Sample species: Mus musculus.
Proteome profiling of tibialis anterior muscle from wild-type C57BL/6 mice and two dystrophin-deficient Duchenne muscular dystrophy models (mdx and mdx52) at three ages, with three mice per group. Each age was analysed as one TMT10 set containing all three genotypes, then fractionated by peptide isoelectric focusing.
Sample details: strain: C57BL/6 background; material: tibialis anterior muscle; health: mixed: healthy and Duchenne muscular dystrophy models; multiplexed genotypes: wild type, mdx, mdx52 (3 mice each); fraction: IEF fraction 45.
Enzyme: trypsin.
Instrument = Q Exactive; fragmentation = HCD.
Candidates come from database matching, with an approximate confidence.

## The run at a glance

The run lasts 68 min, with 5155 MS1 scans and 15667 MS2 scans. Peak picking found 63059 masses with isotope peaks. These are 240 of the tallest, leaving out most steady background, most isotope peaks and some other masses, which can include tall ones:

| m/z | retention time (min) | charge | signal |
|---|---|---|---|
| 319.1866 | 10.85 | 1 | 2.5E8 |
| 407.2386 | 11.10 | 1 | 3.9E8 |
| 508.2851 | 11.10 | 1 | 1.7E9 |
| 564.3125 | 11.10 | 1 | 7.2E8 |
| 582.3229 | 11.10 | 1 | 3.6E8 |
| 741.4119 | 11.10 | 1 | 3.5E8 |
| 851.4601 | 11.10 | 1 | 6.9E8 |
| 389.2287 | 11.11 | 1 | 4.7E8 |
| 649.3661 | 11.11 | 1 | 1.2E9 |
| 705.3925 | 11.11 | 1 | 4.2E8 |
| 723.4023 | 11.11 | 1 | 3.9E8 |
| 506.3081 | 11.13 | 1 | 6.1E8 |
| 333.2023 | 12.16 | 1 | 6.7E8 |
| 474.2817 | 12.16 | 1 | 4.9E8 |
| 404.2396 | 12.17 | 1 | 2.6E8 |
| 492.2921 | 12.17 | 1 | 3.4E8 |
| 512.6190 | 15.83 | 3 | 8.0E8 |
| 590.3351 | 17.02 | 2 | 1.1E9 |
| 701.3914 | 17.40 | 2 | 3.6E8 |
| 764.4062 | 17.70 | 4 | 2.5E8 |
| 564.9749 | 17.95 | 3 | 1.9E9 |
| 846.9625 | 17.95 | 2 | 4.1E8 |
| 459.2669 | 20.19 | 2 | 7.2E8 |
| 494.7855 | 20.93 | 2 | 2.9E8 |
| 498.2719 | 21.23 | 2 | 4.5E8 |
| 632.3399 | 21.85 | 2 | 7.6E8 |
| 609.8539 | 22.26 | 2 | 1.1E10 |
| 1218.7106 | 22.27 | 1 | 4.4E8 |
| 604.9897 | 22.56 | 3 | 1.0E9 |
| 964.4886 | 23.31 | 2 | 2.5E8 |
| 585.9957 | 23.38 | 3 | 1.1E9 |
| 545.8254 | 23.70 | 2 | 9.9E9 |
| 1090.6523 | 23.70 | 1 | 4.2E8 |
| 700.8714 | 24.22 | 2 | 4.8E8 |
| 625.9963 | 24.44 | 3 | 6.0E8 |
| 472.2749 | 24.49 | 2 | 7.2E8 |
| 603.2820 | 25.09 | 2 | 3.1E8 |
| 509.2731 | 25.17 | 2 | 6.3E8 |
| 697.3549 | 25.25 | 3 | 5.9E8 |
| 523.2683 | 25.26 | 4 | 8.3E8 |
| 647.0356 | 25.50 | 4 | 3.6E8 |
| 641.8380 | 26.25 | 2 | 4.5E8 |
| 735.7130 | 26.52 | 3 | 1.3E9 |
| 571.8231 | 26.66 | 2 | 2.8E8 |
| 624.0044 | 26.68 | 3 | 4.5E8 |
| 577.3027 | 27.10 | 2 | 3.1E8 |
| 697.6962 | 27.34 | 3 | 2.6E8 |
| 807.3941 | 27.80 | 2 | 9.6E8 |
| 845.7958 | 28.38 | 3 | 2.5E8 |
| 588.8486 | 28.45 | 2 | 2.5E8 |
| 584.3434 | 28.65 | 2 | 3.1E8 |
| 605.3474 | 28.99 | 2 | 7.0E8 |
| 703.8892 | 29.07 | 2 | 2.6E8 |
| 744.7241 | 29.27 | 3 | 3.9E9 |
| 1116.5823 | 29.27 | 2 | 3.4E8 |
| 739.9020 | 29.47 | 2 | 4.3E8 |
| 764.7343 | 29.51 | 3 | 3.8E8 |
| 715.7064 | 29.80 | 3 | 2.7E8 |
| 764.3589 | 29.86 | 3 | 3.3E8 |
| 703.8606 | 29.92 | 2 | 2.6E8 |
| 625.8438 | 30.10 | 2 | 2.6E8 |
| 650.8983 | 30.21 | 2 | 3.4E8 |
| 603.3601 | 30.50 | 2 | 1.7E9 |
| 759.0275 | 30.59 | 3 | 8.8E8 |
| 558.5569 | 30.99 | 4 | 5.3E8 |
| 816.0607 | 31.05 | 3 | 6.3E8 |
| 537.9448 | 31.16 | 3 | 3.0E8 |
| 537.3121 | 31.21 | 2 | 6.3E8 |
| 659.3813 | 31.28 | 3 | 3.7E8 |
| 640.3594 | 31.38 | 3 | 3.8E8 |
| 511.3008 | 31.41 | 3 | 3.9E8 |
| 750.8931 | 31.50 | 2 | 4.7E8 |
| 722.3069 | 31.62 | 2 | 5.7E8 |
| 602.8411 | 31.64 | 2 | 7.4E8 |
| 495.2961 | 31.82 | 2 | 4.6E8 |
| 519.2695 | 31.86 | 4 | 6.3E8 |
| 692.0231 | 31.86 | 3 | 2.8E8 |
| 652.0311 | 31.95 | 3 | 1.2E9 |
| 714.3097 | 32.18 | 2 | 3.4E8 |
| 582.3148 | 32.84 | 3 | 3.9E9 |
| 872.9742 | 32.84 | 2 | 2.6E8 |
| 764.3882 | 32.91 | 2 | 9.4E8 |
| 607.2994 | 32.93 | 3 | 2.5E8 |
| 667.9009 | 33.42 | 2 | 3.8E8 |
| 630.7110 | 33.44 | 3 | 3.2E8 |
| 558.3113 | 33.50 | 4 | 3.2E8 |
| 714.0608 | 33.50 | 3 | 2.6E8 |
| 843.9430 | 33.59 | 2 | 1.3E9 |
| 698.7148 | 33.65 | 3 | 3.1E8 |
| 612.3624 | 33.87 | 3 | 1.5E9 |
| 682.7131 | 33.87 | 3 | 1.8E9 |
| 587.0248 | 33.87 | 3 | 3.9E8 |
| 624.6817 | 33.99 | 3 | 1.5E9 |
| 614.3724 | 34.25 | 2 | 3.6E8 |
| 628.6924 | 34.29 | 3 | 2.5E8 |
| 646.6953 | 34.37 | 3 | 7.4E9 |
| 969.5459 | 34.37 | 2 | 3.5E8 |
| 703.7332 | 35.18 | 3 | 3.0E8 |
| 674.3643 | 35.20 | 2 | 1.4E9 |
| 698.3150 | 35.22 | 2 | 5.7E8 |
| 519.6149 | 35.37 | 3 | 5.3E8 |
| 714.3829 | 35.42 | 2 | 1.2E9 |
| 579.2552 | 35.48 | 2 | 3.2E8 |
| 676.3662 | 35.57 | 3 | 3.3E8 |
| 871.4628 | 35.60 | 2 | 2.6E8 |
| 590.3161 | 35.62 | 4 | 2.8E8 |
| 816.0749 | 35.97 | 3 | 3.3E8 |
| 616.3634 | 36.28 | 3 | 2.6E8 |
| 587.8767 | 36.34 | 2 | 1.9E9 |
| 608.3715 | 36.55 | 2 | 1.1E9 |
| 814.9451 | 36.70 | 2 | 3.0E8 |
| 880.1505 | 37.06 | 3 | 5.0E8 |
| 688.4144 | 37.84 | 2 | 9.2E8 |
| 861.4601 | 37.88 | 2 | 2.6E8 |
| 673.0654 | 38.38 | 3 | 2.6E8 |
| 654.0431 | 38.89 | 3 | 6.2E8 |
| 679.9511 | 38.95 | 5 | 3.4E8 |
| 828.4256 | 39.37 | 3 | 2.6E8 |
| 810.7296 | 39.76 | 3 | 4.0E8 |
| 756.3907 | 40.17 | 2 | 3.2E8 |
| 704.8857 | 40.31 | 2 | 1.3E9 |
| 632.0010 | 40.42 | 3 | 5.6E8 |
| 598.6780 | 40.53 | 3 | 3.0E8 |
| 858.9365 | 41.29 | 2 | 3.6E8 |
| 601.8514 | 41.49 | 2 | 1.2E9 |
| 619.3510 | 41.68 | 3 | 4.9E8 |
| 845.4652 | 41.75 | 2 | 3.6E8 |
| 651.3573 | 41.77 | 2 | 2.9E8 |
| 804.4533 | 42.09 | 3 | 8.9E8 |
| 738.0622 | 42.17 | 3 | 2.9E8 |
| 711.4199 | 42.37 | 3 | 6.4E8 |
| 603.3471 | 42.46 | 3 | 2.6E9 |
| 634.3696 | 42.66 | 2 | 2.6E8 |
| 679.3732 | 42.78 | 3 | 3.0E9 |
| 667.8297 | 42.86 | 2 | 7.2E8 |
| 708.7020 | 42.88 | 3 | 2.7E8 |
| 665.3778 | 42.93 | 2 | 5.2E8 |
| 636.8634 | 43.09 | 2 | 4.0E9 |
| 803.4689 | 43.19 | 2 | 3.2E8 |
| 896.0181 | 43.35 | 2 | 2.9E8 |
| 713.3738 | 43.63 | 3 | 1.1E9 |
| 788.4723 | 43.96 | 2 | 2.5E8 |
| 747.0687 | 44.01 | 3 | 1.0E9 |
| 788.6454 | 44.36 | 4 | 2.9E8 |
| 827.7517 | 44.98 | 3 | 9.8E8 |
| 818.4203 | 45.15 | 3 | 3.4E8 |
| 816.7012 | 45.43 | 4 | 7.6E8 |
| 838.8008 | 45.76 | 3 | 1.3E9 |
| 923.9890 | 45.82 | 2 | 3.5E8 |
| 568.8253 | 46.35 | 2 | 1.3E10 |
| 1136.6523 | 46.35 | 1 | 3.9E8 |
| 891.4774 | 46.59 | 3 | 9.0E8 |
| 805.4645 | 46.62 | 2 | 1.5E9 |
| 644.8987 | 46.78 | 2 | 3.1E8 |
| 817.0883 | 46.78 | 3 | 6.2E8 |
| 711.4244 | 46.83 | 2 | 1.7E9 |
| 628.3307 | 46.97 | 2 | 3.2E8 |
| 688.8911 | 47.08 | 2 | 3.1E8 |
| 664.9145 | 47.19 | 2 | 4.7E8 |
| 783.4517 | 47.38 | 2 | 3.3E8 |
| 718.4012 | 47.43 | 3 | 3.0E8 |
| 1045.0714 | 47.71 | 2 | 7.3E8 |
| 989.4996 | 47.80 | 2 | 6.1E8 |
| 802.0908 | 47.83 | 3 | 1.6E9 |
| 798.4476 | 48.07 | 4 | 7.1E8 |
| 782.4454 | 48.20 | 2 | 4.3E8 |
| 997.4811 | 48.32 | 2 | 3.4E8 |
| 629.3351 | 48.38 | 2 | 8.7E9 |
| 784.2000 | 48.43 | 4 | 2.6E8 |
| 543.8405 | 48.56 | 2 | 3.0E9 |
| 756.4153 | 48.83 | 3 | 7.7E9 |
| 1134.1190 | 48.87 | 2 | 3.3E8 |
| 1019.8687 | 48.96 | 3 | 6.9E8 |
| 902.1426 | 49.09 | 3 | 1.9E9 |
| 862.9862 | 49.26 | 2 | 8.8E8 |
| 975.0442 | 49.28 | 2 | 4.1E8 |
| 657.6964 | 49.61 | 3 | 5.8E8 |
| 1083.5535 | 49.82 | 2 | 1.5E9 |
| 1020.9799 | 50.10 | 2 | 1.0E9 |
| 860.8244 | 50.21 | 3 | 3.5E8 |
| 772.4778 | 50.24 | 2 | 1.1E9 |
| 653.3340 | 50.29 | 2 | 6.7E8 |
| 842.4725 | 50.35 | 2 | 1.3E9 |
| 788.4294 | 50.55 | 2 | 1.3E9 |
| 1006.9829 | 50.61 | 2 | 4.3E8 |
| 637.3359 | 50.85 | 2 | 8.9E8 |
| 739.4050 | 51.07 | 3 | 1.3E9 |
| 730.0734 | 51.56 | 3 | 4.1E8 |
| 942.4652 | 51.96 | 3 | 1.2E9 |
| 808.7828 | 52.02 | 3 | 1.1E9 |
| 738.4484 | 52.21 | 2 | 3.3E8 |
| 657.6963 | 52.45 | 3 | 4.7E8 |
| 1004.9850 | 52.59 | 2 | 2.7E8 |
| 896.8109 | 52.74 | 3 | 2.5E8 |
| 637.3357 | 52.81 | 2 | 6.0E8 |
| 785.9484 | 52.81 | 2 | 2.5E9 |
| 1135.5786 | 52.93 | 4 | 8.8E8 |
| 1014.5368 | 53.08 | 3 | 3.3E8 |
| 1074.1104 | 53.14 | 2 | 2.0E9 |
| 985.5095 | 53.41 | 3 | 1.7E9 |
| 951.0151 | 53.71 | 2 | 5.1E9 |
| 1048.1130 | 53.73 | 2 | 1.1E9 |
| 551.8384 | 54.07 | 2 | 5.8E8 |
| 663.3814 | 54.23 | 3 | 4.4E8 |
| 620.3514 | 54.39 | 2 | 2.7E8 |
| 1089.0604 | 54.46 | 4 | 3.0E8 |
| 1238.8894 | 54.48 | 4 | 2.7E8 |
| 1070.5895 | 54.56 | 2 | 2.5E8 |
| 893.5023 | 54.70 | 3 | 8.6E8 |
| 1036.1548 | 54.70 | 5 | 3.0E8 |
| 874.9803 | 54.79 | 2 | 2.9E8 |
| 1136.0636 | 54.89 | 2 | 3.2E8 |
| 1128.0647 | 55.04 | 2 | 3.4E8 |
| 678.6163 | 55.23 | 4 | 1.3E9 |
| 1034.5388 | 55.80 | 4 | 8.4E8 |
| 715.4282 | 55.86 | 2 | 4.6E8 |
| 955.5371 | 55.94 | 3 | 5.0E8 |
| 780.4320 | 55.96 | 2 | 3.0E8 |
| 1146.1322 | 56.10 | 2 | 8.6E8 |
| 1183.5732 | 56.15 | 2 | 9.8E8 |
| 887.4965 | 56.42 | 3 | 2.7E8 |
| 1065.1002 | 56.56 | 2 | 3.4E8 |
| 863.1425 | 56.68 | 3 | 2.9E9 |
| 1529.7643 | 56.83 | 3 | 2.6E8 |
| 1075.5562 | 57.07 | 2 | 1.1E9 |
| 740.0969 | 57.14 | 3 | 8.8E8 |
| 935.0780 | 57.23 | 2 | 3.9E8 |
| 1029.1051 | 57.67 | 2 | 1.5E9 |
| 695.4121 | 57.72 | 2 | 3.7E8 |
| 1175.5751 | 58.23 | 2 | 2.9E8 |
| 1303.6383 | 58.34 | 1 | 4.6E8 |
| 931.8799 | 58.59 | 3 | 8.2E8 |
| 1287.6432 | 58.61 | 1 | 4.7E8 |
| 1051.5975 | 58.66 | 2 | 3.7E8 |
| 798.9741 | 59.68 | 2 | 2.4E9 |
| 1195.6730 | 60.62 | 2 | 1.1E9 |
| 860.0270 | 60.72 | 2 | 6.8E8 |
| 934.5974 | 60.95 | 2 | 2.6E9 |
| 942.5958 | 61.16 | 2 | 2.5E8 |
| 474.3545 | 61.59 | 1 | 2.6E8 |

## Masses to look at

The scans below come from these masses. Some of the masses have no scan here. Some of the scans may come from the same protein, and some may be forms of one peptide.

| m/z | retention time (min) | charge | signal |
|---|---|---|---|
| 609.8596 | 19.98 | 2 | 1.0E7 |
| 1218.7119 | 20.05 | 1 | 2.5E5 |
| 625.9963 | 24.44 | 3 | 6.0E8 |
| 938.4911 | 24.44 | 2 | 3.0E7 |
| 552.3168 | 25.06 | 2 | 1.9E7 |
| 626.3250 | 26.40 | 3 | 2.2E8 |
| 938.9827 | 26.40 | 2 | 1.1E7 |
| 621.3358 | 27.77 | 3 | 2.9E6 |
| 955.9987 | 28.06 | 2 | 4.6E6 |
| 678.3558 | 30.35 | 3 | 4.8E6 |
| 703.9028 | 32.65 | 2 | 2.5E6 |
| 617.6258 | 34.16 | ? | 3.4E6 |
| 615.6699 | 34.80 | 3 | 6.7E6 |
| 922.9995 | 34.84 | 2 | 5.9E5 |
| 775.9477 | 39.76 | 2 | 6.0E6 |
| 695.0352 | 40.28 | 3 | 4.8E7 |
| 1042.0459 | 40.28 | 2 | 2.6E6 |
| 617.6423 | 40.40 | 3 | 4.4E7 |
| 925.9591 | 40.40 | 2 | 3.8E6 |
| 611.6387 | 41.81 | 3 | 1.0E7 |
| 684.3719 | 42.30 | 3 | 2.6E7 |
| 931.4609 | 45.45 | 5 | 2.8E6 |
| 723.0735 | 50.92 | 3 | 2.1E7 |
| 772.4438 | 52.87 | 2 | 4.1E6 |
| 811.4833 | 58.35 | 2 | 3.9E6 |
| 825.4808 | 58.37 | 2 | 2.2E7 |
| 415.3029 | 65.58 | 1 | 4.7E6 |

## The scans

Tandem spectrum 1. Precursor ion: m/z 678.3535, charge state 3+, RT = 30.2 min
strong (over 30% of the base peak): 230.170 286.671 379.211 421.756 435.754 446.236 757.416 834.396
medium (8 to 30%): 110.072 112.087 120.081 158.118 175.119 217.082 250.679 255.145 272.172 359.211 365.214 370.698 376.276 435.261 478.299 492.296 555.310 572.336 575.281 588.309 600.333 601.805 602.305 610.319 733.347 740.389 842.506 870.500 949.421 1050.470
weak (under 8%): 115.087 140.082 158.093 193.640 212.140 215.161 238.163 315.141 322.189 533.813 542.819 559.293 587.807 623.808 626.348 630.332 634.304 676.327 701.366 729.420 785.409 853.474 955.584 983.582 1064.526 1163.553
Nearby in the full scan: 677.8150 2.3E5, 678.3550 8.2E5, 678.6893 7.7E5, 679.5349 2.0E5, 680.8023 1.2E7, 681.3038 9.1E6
Marked peaks:
175.119: y1 +R
272.172: y2 +P
446.236: y4 +SS
575.281: y5 +E
676.327: y6 +T
733.347: y7 +G
834.396: y8 +T
949.421: y9 +D
1050.470: y10 +T
1163.553: y11 +L
193.640: b1^2 +(+229.16)-R
572.336: b3 +AD
286.671: b3^2
322.189: b4^2 +A
757.416: b5 +N
379.211: b5^2
870.500: b6 +L
435.754: b6^2
983.582: b7 +L
492.296: b7^2
542.819: b8^2 +T
600.333: b9^2 +D
158.093: y1-17
255.145: y2-17
555.310: b3-17
626.348: b4-17
740.389: b5-17
370.698: b5-17^2
853.474: b6-17
533.813: b8-18^2
785.409: b13-18^2
729.420: a5
842.506: a6
955.584: a7
217.082: int(TD)
112.087: imm R-17
230.170: intact tag
Match: (+229.16)-RADANLLTDTGTESSPR
Assignment confidence: confident
From: Exosome complex component RRP46 (Exosc5, Q9CRA8)

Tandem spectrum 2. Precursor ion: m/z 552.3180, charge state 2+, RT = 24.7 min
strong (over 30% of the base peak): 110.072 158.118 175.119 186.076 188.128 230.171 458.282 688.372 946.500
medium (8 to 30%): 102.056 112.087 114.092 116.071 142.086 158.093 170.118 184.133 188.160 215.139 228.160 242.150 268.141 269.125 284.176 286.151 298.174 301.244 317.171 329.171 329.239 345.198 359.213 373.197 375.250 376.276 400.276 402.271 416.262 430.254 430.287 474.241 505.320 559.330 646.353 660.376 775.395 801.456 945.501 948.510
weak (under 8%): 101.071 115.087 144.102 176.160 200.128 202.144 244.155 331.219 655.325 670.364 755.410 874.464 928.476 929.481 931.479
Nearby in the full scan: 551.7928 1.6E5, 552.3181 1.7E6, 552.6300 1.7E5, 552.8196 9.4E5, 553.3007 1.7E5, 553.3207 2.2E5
Marked peaks:
175.119: y1 +R
416.262: y3 +IQ
646.353: y5 +TE
775.395: y6 +E
329.239: b1 +(+229.16)-V
458.282: b2 +E
559.330: b3 +T
688.372: b4 +E
801.456: b5 +I
158.093: y1-17
286.151: y2-17
670.364: b4-18
301.244: a1
430.287: a2
660.376: a4
101.071: imm Q
102.056: imm E
112.087: imm R-17
230.171: intact tag
Match: (+229.16)-VETEIQR
Assignment confidence: fairly confident
Alternative assignments: (+229.16)-VETELQR [doubtful]
I/L variants: identical fragment masses.
From: Angiomotin (Amot, Q8VHG2) (or a close relative)

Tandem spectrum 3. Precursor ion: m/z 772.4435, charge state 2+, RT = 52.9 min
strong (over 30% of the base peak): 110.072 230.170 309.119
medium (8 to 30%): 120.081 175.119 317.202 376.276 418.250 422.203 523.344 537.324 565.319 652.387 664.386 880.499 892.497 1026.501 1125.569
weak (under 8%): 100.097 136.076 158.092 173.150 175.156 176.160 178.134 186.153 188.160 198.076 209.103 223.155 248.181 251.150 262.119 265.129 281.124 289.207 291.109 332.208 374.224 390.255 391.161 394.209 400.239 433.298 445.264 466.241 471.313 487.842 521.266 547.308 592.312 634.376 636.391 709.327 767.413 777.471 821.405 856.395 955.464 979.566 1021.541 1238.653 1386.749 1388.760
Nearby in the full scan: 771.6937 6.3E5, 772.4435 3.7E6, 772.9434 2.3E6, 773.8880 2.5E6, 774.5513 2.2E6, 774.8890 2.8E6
Marked peaks:
376.276: y1 +K(+229.16)
523.344: y2 +F
652.387: y3 +E
767.413: y4 +D
880.499: y5 +L
979.566: y6 +V
317.202: b1 +(+229.16)-S
418.250: b2 +T
565.319: b3 +F
664.386: b4 +V
777.471: b5 +L
892.497: b6 +D
1021.541: b7 +E
634.376: y3-18
400.239: b2-18
547.308: b3-18
289.207: a1
390.255: a2
537.324: a3
636.391: a4
120.081: imm F
230.170: intact tag
Match: (+229.16)-STFVLDEFK(+229.16)
Assignment confidence: confident
From: Elongation factor 1-gamma (Eef1g, Q9D8N0)

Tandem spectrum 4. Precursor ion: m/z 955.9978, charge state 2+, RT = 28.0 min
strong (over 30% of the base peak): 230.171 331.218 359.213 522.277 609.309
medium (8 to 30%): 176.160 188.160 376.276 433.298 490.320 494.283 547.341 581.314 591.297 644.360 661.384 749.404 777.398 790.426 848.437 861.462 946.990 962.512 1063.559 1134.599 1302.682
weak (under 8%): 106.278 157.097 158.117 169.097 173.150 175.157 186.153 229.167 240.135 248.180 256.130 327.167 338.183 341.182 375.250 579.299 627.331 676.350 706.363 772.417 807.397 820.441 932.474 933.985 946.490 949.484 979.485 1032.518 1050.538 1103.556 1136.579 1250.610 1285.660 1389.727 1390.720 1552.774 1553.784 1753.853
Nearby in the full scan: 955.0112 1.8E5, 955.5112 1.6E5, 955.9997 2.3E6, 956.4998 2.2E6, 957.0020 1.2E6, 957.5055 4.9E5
Marked peaks:
376.276: y1 +K(+229.16)
433.298: y2 +G
490.320: y3 +G
547.341: y4 +G
661.384: y5 +N
790.426: y6 +E
861.462: y7 +A
962.512: y8 +T
1063.559: y9 +T
1134.599: y10 +A
1302.682: y12 +PA
1389.727: y13 +S
1552.774: y14 +Y
359.213: b1 +(+229.16)-E
522.277: b2 +Y
609.309: b3 +S
706.363: b4 +P
777.398: b5 +A
848.437: b6 +A
949.484: b7 +T
1050.538: b8 +T
1250.610: b10 +AE
644.360: y5-17
772.417: y6-18
1285.660: y12-17
591.297: b3-18
1032.518: b8-18
1103.556: b9-18
331.218: a1
494.283: a2
581.314: a3
749.404: a5
820.441: a6
946.990: prec-18^2
169.097: int(PA)
240.135: int(PAA)
256.130: int(SPA)
327.167: int(SPAA)
341.182: int(PAAT)
230.171: intact tag
1553.784: y14+i
Match: (+229.16)-EYSPAATTAENGGGK(+229.16)
Assignment confidence: confident
From: Sodium/potassium-transporting ATPase subunit alpha-2 (Atp1a2, Q6PIE5)

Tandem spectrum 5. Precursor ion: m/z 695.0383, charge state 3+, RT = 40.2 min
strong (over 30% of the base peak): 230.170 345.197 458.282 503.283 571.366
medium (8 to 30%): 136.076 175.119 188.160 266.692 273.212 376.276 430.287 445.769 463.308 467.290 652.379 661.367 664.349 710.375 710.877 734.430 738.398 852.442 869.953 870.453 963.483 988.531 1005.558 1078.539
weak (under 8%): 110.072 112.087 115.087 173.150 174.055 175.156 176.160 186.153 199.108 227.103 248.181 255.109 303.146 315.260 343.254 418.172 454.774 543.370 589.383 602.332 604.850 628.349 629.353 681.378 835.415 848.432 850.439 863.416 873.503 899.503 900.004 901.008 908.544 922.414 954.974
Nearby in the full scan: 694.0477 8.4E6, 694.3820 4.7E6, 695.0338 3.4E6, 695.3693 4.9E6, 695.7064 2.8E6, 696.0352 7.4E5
Marked peaks:
376.276: y1 +K(+229.16)
463.308: y2 +S
681.378: y3 +W(+31.99)
738.398: y4 +G
852.442: y5 +N
1078.539: y7 +PE
869.953: y12^2
345.197: b1 +(+229.16)-D
458.282: b2 +I
571.366: b3 +L
734.430: b4 +Y
445.769: b5^2 +R
1005.558: b6 +D
503.283: b6^2
664.349: y3-17
835.415: y5-17
963.483: y6-18
873.503: b5-17
988.531: b6-17
430.287: a2
543.370: a3
199.108: int(PE-28)
227.103: int(PE)
112.087: imm R-17
136.076: imm Y
230.170: intact tag
870.453: y12^2+i
Match: (+229.16)-DILYRDPENGW(+31.99)SK(+229.16)
Assignment confidence: fairly confident
From: Kelch-like protein 31 (Klhl31, Q8BWA5)

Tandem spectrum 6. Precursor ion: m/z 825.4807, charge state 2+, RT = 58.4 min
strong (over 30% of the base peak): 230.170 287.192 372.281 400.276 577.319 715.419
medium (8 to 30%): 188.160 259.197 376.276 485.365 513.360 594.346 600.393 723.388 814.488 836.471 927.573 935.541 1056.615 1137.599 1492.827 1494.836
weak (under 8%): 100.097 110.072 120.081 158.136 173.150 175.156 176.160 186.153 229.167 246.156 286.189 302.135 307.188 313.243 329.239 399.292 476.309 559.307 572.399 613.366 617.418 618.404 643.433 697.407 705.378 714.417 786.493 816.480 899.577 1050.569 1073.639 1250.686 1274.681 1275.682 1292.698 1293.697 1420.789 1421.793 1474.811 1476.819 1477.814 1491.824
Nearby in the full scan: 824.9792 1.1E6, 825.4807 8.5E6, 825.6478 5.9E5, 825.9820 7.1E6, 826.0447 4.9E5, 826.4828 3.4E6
Marked peaks:
376.276: y1 +K(+229.16)
594.346: y2 +W(+31.99)
723.388: y3 +E
836.471: y4 +L
935.541: y5 +V
1050.569: y6 +D
1137.599: y7 +S
1250.686: y8 +I
287.192: b1 +(+229.16)-G
400.276: b2 +I
513.360: b3 +I
600.393: b4 +S
715.419: b5 +D
814.488: b6 +V
927.573: b7 +L
1056.615: b8 +E
1274.681: b9 +W(+31.99)
577.319: y2-17
705.378: y3-18
697.407: b5-18
259.197: a1
372.281: a2
485.365: a3
572.399: a4
786.493: a6
899.577: a7
816.480: prec-18^2
302.135: int(SDV)
230.170: intact tag
1275.682: b9+i
Match: (+229.16)-GIISDVLEW(+31.99)K(+229.16)
Assignment confidence: fairly confident
From: Acetyl-CoA carboxylase 2 (Acacb, E9Q4Z2)

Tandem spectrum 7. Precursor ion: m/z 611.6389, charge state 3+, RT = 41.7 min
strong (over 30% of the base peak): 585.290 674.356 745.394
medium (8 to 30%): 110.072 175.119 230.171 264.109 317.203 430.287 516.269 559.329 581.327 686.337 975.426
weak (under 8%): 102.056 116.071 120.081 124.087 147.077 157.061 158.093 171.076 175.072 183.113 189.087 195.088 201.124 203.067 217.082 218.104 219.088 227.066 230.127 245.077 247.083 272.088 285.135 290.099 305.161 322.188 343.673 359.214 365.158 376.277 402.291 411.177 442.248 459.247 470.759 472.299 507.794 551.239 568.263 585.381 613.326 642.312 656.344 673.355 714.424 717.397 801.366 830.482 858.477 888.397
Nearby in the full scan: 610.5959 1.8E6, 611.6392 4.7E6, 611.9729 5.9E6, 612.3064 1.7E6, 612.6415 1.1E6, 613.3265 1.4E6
Marked peaks:
175.119: y1 +R
322.188: y2 +F
459.247: y3 +H
230.127: y3^2
516.269: y4 +G
585.290: y5 +S(-18.01)
686.337: y6 +T
343.673: y6^2
801.366: y7 +D
888.397: y8 +S
975.426: y9 +S
317.203: b1 +(+229.16)-S
430.287: b2 +L
559.329: b3 +E
674.356: b4 +D
745.394: b5 +A
858.477: b6 +L
158.093: y1-17
305.161: y2-17
568.263: y5-17
656.344: b4-18
402.291: a2
717.397: a5
830.482: a6
147.077: int(SS-28)
157.061: int(SS-18)
171.076: int(TS(-18.01))
175.072: int(SS)
183.113: int(LS-18)
189.087: int(DT-28)
195.088: int(GH)
201.124: int(LS)
203.067: int(SD)
217.082: int(DT)
227.066: int(ED-18)
245.077: int(ED)
264.109: int(S(-18.01)GH)
272.088: int(SSD-18)
285.135: int(HF)
290.099: int(SSD)
365.158: int(TS(-18.01)GH)
411.177: int(S(-18.01)GHF)
102.056: imm E
110.072: imm H
120.081: imm F
230.171: intact tag
Match: (+229.16)-SLEDALSSDTS(-18.01)GHFR
Assignment confidence: fairly confident
From: Annexin A6 (Anxa6, P14824)

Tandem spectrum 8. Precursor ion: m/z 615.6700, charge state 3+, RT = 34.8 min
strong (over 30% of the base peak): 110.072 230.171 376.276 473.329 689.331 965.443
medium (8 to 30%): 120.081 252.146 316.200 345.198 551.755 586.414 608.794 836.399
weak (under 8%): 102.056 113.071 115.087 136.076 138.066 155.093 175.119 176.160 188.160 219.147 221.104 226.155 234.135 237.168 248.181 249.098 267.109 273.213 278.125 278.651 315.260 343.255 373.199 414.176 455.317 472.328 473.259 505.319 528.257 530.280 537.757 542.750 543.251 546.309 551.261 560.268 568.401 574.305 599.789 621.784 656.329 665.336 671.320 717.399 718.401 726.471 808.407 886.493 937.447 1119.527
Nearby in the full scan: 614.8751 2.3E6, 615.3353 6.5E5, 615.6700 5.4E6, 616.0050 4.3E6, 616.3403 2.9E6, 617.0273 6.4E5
Marked peaks:
376.276: y1 +K(+229.16)
473.329: y2 +P
237.168: y2^2
586.414: y3 +I
345.198: b1 +(+229.16)-D
473.259: b2 +Q
574.305: b3 +T
689.331: b4 +D
836.399: b5 +F
965.443: b6 +E
551.755: b7^2 +H
455.317: y2-18
568.401: y3-18
671.320: b4-18
542.750: b7-18^2
546.309: a3
808.407: a5
937.447: a6
249.098: int(EH-18)
267.109: int(EH)
414.176: int(FEH)
102.056: imm E
110.072: imm H
120.081: imm F
230.171: intact tag
543.251: b7-18^2+i
Match: (+229.16)-DQTDFEHRIPK(+229.16) with an M+1 precursor
Assignment confidence: fairly confident
From: ATP-dependent 6-phosphofructokinase, muscle type (Pfkm, P47857)

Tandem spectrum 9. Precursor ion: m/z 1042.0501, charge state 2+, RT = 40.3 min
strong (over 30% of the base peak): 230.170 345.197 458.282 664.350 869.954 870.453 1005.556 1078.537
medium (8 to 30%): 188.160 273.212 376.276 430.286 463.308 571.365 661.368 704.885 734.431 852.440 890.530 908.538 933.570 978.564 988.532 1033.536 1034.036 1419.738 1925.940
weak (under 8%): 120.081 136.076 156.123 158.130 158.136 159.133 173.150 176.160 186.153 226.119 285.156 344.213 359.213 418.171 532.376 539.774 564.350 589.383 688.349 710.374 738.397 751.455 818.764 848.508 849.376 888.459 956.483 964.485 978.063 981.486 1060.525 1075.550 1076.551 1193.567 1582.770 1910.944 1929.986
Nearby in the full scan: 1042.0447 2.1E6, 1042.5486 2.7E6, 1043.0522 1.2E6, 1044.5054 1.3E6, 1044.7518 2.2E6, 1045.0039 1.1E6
The same neutral mass as scan 5, at another charge and at about the same time. Recurring here: scan 5's b4, b6, y1, y2, y4, y5, y7 and y12^2.
Marked peaks:
376.276: y1 +K(+229.16)
463.308: y2 +S
738.397: y4 +GW(+31.99)
852.440: y5 +N
981.486: y6 +E
1078.537: y7 +P
539.774: y7^2
1193.567: y8 +D
869.954: y12^2
345.197: b1 +(+229.16)-D
458.282: b2 +I
571.365: b3 +L
734.431: b4 +Y
890.530: b5 +R
1005.556: b6 +D
664.350: y3-17
1060.525: y7-18
988.532: b6-17
430.286: a2
1033.536: prec-17^2
136.076: imm Y
230.170: intact tag
870.453: y12^2+i
1034.036: prec-17^2+i
Match: (+229.16)-DILYRDPENGW(+31.99)SK(+229.16)
Assignment confidence: fairly confident
From: Kelch-like protein 31 (Klhl31, Q8BWA5)

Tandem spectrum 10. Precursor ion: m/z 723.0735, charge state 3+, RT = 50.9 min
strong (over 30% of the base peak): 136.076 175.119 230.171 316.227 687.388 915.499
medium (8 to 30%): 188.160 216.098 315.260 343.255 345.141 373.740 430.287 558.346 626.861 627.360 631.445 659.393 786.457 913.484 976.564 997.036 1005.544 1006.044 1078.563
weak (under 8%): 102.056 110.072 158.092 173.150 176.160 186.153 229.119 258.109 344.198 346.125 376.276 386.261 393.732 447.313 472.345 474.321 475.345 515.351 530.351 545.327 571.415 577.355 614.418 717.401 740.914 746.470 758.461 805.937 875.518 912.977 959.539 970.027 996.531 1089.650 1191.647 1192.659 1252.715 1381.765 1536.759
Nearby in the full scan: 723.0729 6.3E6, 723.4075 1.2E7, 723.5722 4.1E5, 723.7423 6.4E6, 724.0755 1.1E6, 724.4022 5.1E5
Marked peaks:
175.119: y1 +R
631.445: y3 +VK(+229.16)
316.227: y3^2
746.470: y4 +D
373.740: y4^2
875.518: y5 +E
976.564: y6 +T
1089.650: y7 +L
545.327: y7^2
1252.715: y8 +Y
626.861: y8^2
1381.765: y9 +E
740.914: y10^2 +V
912.977: y13^2 +SQE
343.255: b1 +(+229.16)-L
430.287: b2 +S
558.346: b3 +Q
687.388: b4 +E
786.457: b5 +V
915.499: b6 +E
1078.563: b7 +Y
1191.647: b8 +L
1536.759: b11 +TED
158.092: y1-17
515.351: y2-17
614.418: y3-17
959.539: y6-17
315.260: a1
530.351: a3
659.393: a4
758.461: a5
717.401: prec-17^3
216.098: int(SQ)
229.119: int(EV)
258.109: int(QE)
345.141: int(SQE)
346.125: int(TED)
102.056: imm E
136.076: imm Y
230.171: intact tag
627.360: y8^2+i
913.484: y13^2+i
1192.659: b8+i
Match: (+229.16)-LSQEVEYLTEDVK(+229.16)R
Assignment confidence: confident
From: Nucleoprotein TPR (Tpr, F6ZDS4)

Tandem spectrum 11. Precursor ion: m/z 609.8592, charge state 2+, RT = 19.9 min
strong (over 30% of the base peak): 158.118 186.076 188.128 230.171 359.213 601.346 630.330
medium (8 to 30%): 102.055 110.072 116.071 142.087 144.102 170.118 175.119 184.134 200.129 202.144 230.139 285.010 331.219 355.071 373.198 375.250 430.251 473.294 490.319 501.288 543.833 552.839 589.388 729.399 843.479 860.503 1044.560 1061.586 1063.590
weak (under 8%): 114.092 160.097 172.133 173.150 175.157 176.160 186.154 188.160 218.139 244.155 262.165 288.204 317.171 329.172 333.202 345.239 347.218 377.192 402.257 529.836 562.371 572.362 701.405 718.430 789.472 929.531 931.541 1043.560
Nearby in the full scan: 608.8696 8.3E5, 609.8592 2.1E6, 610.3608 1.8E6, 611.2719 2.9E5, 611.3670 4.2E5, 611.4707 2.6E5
Marked peaks:
490.319: y2 +K(+229.16)N
589.388: y3 +V
718.430: y4 +E
789.472: y5 +A
860.503: y6 +A
359.213: b1 +(+229.16)-E
430.251: b2 +A
501.288: b3 +A
630.330: b4 +E
729.399: b5 +V
543.833: b6^2 +K(+229.16)
572.362: y3-17
701.405: y4-17
843.479: y6-17
331.219: a1
402.257: a2
473.294: a3
601.346: prec-17^2
102.055: imm E
230.171: intact tag
Match: (+229.16)-EAAEVK(+229.16)N
Assignment confidence: confident
From: Mitochondrial proton/calcium exchanger protein (Letm1, Q9Z2I0)

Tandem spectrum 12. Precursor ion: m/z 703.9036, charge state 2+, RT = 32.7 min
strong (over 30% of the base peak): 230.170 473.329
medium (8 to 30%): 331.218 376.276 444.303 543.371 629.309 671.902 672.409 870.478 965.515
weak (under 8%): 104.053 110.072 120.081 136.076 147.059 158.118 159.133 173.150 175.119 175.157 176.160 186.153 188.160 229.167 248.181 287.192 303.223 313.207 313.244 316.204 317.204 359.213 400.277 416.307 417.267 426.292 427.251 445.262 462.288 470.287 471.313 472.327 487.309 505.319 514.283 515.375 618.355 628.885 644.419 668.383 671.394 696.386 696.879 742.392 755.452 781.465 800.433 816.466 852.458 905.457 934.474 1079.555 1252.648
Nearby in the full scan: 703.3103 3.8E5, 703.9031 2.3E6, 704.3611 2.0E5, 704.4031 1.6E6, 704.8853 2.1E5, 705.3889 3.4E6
Marked peaks:
376.276: y1 +K(+229.16)
473.329: y2 +P
331.218: b1 +(+229.16)-T
444.303: b2 +L
543.371: b3 +V
672.409: b4 +E
934.474: b6 +M(+15.99)D
671.394: y4-64
800.433: y5-64
426.292: b2-18
755.452: b5-64
870.478: b6-64
303.223: a1
416.307: a2
515.375: a3
644.419: a4
671.902: prec-64^2
104.053: imm M
230.170: intact tag
Match: (+229.16)-TLVEM(+15.99)DPK(+229.16)
Assignment confidence: confident
From: Kelch domain-containing protein 4 (Klhdc4, Q921I2)

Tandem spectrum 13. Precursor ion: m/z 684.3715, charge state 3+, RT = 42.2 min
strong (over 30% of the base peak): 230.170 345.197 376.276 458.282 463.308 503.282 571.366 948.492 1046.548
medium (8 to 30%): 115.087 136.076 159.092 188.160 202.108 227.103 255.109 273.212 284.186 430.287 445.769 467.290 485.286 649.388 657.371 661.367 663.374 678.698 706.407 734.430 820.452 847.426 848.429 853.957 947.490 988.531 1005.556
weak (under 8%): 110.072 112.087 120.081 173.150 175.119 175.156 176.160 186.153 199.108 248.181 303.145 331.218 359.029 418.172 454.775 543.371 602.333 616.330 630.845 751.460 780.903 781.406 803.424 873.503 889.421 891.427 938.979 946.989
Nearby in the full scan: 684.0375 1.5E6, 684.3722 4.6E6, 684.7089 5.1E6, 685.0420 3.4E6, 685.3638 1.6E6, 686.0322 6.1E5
Against scan 9, the neutral mass is about 31.99 Da lighter. Recurring here: scan 9's b1, b2, b3, b4, b6, y1 and y2. Shifted by that mass, divided by the ion's charge: that scan's y4 to 706.407, y5 to 820.452, y7 to 1046.548, y12^2 to 853.957.
Marked peaks:
376.276: y1 +K(+229.16)
463.308: y2 +S
649.388: y3 +W
706.407: y4 +G
820.452: y5 +N
1046.548: y7 +PE
853.957: y12^2
345.197: b1 +(+229.16)-D
458.282: b2 +I
571.366: b3 +L
734.430: b4 +Y
445.769: b5^2 +R
1005.556: b6 +D
503.282: b6^2
616.330: b8^2 +PE
803.424: y5-17
873.503: b5-17
988.531: b6-17
430.287: a2
543.371: a3
678.698: prec-17^3
199.108: int(PE-28)
227.103: int(PE)
112.087: imm R-17
136.076: imm Y
159.092: imm W
230.170: intact tag
Match: (+229.16)-DILYRDPENGWSK(+229.16)
Assignment confidence: confident
From: Kelch-like protein 31 (Klhl31, Q8BWA5)

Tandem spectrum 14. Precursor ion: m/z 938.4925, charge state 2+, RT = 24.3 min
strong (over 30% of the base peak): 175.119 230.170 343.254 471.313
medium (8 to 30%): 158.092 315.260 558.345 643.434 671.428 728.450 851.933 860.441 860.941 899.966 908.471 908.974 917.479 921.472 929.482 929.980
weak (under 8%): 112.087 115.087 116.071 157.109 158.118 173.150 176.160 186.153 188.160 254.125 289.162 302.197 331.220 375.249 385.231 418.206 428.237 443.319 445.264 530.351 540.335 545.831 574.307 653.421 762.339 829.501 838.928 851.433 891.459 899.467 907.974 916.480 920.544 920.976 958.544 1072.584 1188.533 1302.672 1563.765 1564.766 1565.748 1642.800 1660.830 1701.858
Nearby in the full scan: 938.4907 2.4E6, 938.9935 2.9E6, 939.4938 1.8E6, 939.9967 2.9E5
Marked peaks:
175.119: y1 +R
331.220: y2 +R
445.264: y3 +N
574.307: y4 +E
343.254: b1 +(+229.16)-L
471.313: b2 +Q
558.345: b3 +S
671.428: b4 +I
728.450: b5 +G
829.501: b6 +T
958.544: b7 +E
1072.584: b8 +N
1302.672: b10 +TE
1701.858: b13 +ENR
851.433: b13^2
157.109: y1-18
158.092: y1-17
428.237: y3-17
1188.533: y10-17
540.335: b3-18
653.421: b4-18
315.260: a1
443.319: a2
530.351: a3
643.434: a4
929.482: prec-18^2
929.980: prec-17^2
112.087: imm R-17
230.170: intact tag
851.933: b13^2+i
Match: (+229.16)-LQSIGTENTEENRR
Assignment confidence: confident
From: Fructose-bisphosphate aldolase A (Aldoa, P05064)

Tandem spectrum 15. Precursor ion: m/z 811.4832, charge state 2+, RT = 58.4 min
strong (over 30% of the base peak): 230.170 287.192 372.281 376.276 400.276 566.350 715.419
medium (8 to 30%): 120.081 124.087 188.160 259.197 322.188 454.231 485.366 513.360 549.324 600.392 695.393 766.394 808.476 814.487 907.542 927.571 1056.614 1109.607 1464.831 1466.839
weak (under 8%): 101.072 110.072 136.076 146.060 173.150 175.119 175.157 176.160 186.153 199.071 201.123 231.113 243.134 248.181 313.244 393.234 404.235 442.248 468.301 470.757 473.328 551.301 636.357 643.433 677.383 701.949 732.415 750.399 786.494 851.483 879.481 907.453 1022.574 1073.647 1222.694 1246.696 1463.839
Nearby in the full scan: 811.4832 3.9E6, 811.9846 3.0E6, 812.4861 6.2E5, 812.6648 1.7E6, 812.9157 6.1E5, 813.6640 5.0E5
Compared with scan 6, this peptide measures about 27.99 Da lighter. Recurring here: scan 6's b2, b3, b4, b5, b6, b7, b8 and y1. Moved by the same mass: that scan's b9 to 1246.696, y2 to 566.350, y3 to 695.393, y4 to 808.476, y5 to 907.542.
Marked peaks:
376.276: y1 +K(+229.16)
566.350: y2 +W(+3.99)
695.393: y3 +E
808.476: y4 +L
907.542: y5 +V
1022.574: y6 +D
1109.607: y7 +S
1222.694: y8 +I
287.192: b1 +(+229.16)-G
400.276: b2 +I
513.360: b3 +I
600.392: b4 +S
715.419: b5 +D
814.487: b6 +V
927.571: b7 +L
1056.614: b8 +E
1246.696: b9 +W(+3.99)
549.324: y2-17
677.383: y3-18
259.197: a1
372.281: a2
485.366: a3
786.494: a6
201.123: int(IS)
243.134: int(LE)
230.170: intact tag
Match: (+229.16)-GIISDVLEW(+3.99)K(+229.16)
Assignment confidence: fairly confident
From: Acetyl-CoA carboxylase 2 (Acacb, E9Q4Z2)

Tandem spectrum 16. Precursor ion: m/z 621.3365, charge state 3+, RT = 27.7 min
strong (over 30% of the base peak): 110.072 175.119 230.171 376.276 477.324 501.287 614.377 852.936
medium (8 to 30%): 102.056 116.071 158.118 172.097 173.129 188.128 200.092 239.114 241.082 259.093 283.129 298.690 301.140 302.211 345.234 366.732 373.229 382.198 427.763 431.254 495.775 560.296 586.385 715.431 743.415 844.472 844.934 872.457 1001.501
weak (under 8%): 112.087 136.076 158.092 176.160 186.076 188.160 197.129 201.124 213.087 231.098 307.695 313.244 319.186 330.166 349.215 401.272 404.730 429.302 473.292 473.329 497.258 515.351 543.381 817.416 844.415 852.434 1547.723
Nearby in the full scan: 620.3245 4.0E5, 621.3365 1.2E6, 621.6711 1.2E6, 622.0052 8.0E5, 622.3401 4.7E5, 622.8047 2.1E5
Marked peaks:
175.119: y1 +R
302.211: y3^2 +AK(+229.16)
366.732: y4^2 +E
431.254: y5^2 +E
495.775: y6^2 +E
560.296: y7^2 +E
497.258: y10^3 +QLE
373.229: b1 +(+229.16)-E(+14.02)
501.287: b2 +Q
614.377: b3 +L
743.415: b4 +E
872.457: b5 +E
1001.501: b6 +E
158.092: y1-17
515.351: y2-17
715.431: y4-17
844.472: y5-17
345.234: a1
473.292: a2
102.056: imm E
112.087: imm R-17
230.171: intact tag
Match: (+229.16)-E(+14.02)QLEEEEEAK(+229.16)R
Assignment confidence: fairly confident
From: Myosin-9 (Myh9, Q8VDD5)

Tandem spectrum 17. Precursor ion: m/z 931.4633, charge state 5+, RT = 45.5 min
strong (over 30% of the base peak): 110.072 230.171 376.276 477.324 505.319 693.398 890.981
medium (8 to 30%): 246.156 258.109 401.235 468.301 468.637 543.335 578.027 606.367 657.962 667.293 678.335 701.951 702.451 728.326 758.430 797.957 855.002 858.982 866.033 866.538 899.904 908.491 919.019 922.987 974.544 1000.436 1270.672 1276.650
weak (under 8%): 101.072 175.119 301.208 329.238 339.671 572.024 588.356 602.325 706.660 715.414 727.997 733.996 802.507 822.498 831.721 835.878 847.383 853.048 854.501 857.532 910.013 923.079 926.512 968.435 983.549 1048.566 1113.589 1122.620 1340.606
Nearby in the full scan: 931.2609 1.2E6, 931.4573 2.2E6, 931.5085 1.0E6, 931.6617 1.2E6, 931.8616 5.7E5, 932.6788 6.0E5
Marked peaks:
376.276: y1 +K(+229.16)
477.324: y2 +T
606.367: y3 +E
693.398: y4 +S
908.491: y6 +SQ
1122.620: y8 +TL
797.957: y10^2 +K(+229.16)D
854.501: y11^2 +L
919.019: y12^2 +E
1048.566: y14^2 +MQ
301.208: b1 +(+229.16)-A
678.335: b4 +M(+15.99)ET
1000.436: b16^2
667.293: b16^3
733.996: b18^3 +IS
588.356: y3-18
910.013: y12-18^2
974.544: y13-17^2
101.072: imm Q
110.072: imm H
230.171: intact tag
855.002: y11^2+i
Match: (+229.16)-AM(+15.99)ETSTQSSGDHQEQHISVQEMQELK(+229.16)DTLSQSETK(+229.16) with an M+2 precursor
Assignment confidence: fairly confident
From: Nucleoprotein TPR (Tpr, F6ZDS4)

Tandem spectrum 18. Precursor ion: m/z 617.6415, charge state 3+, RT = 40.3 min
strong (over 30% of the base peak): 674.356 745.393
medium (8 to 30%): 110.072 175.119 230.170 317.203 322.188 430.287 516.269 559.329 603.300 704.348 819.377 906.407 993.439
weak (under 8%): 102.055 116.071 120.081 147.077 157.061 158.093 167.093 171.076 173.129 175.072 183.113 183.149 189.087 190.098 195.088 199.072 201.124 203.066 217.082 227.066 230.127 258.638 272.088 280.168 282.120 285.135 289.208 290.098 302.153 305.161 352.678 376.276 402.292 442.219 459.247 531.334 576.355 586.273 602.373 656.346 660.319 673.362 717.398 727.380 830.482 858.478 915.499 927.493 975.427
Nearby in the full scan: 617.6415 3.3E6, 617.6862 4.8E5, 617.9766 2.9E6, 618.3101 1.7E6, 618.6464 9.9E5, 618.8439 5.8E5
Compared with scan 7, the neutral mass is about 18.01 Da heavier. Recurring here: that scan's b4, b5, b6, y1, y2, y3, y3^2 and y4. Moved by the same mass, divided by the ion's charge: scan 7's y5 to 603.300, y6 to 704.348, y6^2 to 352.678, y7 to 819.377, y8 to 906.407.
Marked peaks:
175.119: y1 +R
322.188: y2 +F
459.247: y3 +H
230.127: y3^2
516.269: y4 +G
258.638: y4^2
603.300: y5 +S
302.153: y5^2
704.348: y6 +T
352.678: y6^2
819.377: y7 +D
906.407: y8 +S
993.439: y9 +S
317.203: b1 +(+229.16)-S
430.287: b2 +L
559.329: b3 +E
674.356: b4 +D
745.393: b5 +A
858.478: b6 +L
158.093: y1-17
305.161: y2-17
442.219: y3-17
586.273: y5-17
975.427: y9-18
656.346: b4-18
727.380: b5-18
927.493: b7-18
289.208: a1
402.292: a2
531.334: a3
717.398: a5
830.482: a6
147.077: int(SS-28)
157.061: int(SS-18)
167.093: int(GH-28)
171.076: int(TS-18)
173.129: int(LS-28)
175.072: int(SS)
183.113: int(LS-18)
189.087: int(TS)
195.088: int(GH)
199.072: int(DT-18)
201.124: int(LS)
203.066: int(SD)
217.082: int(DT)
272.088: int(SSD-18)
282.120: int(SGH)
285.135: int(HF)
290.098: int(SSD)
102.055: imm E
110.072: imm H
120.081: imm F
230.170: intact tag
Match: (+229.16)-SLEDALSSDTSGHFR
Assignment confidence: confident
From: Annexin A6 (Anxa6, P14824)

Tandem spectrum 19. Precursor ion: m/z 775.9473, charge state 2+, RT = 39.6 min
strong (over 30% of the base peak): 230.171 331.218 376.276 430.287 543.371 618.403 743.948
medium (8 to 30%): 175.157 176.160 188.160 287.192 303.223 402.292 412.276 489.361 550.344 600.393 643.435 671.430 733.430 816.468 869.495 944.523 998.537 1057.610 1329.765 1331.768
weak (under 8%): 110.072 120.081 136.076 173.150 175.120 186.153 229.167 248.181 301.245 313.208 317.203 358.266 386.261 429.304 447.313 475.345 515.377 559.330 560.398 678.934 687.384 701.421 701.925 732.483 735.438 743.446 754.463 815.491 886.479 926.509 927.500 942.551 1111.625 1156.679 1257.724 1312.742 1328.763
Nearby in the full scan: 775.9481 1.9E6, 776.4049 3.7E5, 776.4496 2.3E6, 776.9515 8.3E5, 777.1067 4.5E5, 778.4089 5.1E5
Marked peaks:
376.276: y1 +K(+229.16)
489.361: y2 +L
618.403: y3 +E
733.430: y4 +D
331.218: b1 +(+229.16)-T
430.287: b2 +V
543.371: b3 +L
671.430: b4 +Q
358.266: y1-18
600.393: y3-18
816.468: y5-64
944.523: y6-64
1057.610: y7-64
1156.679: y8-64
412.276: b2-18
754.463: b5-64
869.495: b6-64
998.537: b7-64
1111.625: b8-64
303.223: a1
402.292: a2
515.377: a3
643.435: a4
743.948: prec-64^2
230.171: intact tag
Match: (+229.16)-TVLQM(+15.99)DELK(+229.16)
Assignment confidence: confident
From: Exosome RNA helicase MTR4 (Mtrex, Q9CZU3)

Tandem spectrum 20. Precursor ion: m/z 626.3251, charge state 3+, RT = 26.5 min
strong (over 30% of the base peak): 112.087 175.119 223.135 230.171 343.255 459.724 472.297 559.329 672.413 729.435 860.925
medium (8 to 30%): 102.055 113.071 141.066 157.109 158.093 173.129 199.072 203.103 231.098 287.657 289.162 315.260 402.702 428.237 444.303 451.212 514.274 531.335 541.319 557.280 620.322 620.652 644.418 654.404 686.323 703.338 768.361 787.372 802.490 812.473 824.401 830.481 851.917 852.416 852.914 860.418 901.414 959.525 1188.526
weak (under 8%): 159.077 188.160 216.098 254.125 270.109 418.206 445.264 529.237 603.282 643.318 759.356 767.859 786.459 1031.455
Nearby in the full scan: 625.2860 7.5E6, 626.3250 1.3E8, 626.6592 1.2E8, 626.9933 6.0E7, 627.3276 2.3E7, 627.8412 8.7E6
Against scan 14, the neutral mass is about 0.98 Da heavier. Shared peaks include that scan's b1, y1 and y3. Shifted by that mass: that scan's b2 to 472.297, b3 to 559.329, b4 to 672.413, b5 to 729.435, b6 to 830.481.
Marked peaks:
175.119: y1 +R
445.264: y3 +NR
223.135: y3^2
287.657: y4^2 +E
402.702: y6^2 +TE
459.724: y7^2 +N
603.282: y10^2 +GTE
767.859: y13^2 +Q(+0.98)SI
343.255: b1 +(+229.16)-L
472.297: b2 +Q(+0.98)
559.329: b3 +S
672.413: b4 +I
729.435: b5 +G
830.481: b6 +T
959.525: b7 +E
157.109: y1-18
158.093: y1-17
428.237: y3-17
557.280: y4-17
686.323: y5-17
787.372: y6-17
901.414: y7-17
451.212: y7-17^2
1188.526: y10-17
541.319: b3-18
654.404: b4-18
812.473: b6-18
315.260: a1
444.303: a2
531.335: a3
644.418: a4
802.490: a6
620.322: prec-18^3
620.652: prec-17^3
141.066: int(GT-18)
159.077: int(GT)
203.103: int(TE-28)
216.098: int(NT)
231.098: int(TE)
529.237: int(EENR)
102.055: imm E
112.087: imm R-17
230.171: intact tag
768.361: y13^2+i
Match: (+229.16)-LQ(+0.98)SIGTENTEENRR
Assignment confidence: confident
From: Fructose-bisphosphate aldolase A (Aldoa, P05064)

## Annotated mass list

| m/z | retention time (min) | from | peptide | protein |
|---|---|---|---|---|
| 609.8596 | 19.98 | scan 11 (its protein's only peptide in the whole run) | (+229.16)-EAAEVK(+229.16)N | Letm1 (rests on one peptide) |
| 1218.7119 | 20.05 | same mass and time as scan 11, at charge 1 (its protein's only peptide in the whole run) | (+229.16)-EAAEVK(+229.16)N | Letm1 (rests on one peptide) |
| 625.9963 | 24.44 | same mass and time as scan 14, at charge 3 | (+229.16)-LQSIGTENTEENRR | Aldoa |
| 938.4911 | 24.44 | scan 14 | (+229.16)-LQSIGTENTEENRR | Aldoa |
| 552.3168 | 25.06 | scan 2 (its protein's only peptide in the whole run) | (+229.16)-VETEIQR | Amot (or a close relative) (rests on one peptide) |
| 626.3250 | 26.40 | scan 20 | (+229.16)-LQ(+0.98)SIGTENTEENRR | Aldoa |
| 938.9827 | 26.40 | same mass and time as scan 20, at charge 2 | (+229.16)-LQ(+0.98)SIGTENTEENRR | Aldoa |
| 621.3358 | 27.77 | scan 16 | (+229.16)-E(+14.02)QLEEEEEAK(+229.16)R | Myh9 |
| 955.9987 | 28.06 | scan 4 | (+229.16)-EYSPAATTAENGGGK(+229.16) | Atp1a2 |
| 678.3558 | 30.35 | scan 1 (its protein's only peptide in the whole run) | (+229.16)-RADANLLTDTGTESSPR | Exosc5 (rests on one peptide) |
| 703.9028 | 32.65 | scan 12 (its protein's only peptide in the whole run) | (+229.16)-TLVEM(+15.99)DPK(+229.16) | Klhdc4 (rests on one peptide) |
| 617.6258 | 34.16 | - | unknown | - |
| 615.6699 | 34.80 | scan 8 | (+229.16)-DQTDFEHRIPK(+229.16) with an M+1 precursor | Pfkm |
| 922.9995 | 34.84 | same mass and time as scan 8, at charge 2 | (+229.16)-DQTDFEHRIPK(+229.16) with an M+1 precursor | Pfkm |
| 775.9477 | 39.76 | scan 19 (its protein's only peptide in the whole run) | (+229.16)-TVLQM(+15.99)DELK(+229.16) | Mtrex (rests on one peptide) |
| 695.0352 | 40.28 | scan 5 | (+229.16)-DILYRDPENGW(+31.99)SK(+229.16) | Klhl31 |
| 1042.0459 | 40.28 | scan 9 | (+229.16)-DILYRDPENGW(+31.99)SK(+229.16) | Klhl31 |
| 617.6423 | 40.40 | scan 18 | (+229.16)-SLEDALSSDTSGHFR | Anxa6 |
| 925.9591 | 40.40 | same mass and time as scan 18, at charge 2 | (+229.16)-SLEDALSSDTSGHFR | Anxa6 |
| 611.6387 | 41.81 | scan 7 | (+229.16)-SLEDALSSDTS(-18.01)GHFR | Anxa6 |
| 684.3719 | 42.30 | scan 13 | (+229.16)-DILYRDPENGWSK(+229.16) | Klhl31 |
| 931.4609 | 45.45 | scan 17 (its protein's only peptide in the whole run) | (+229.16)-AM(+15.99)ETSTQSSGDHQEQHISVQEMQELK(+229.16)DTLSQSETK(+229.16) with an M+2 precursor | Tpr (rests on one peptide) |
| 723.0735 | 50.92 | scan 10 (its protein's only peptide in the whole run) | (+229.16)-LSQEVEYLTEDVK(+229.16)R | Tpr (rests on one peptide) |
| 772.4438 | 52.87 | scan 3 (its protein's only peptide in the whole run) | (+229.16)-STFVLDEFK(+229.16) | Eef1g (rests on one peptide) |
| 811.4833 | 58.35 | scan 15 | (+229.16)-GIISDVLEW(+3.99)K(+229.16) | Acacb |
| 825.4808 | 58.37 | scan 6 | (+229.16)-GIISDVLEW(+31.99)K(+229.16) | Acacb |
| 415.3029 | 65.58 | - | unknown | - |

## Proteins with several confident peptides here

- Scans 10 and 17: 2 peptides of Nucleoprotein TPR (Tpr, F6ZDS4). These scans cover residues 208-221 and 1529-1563 of its 2431 residues.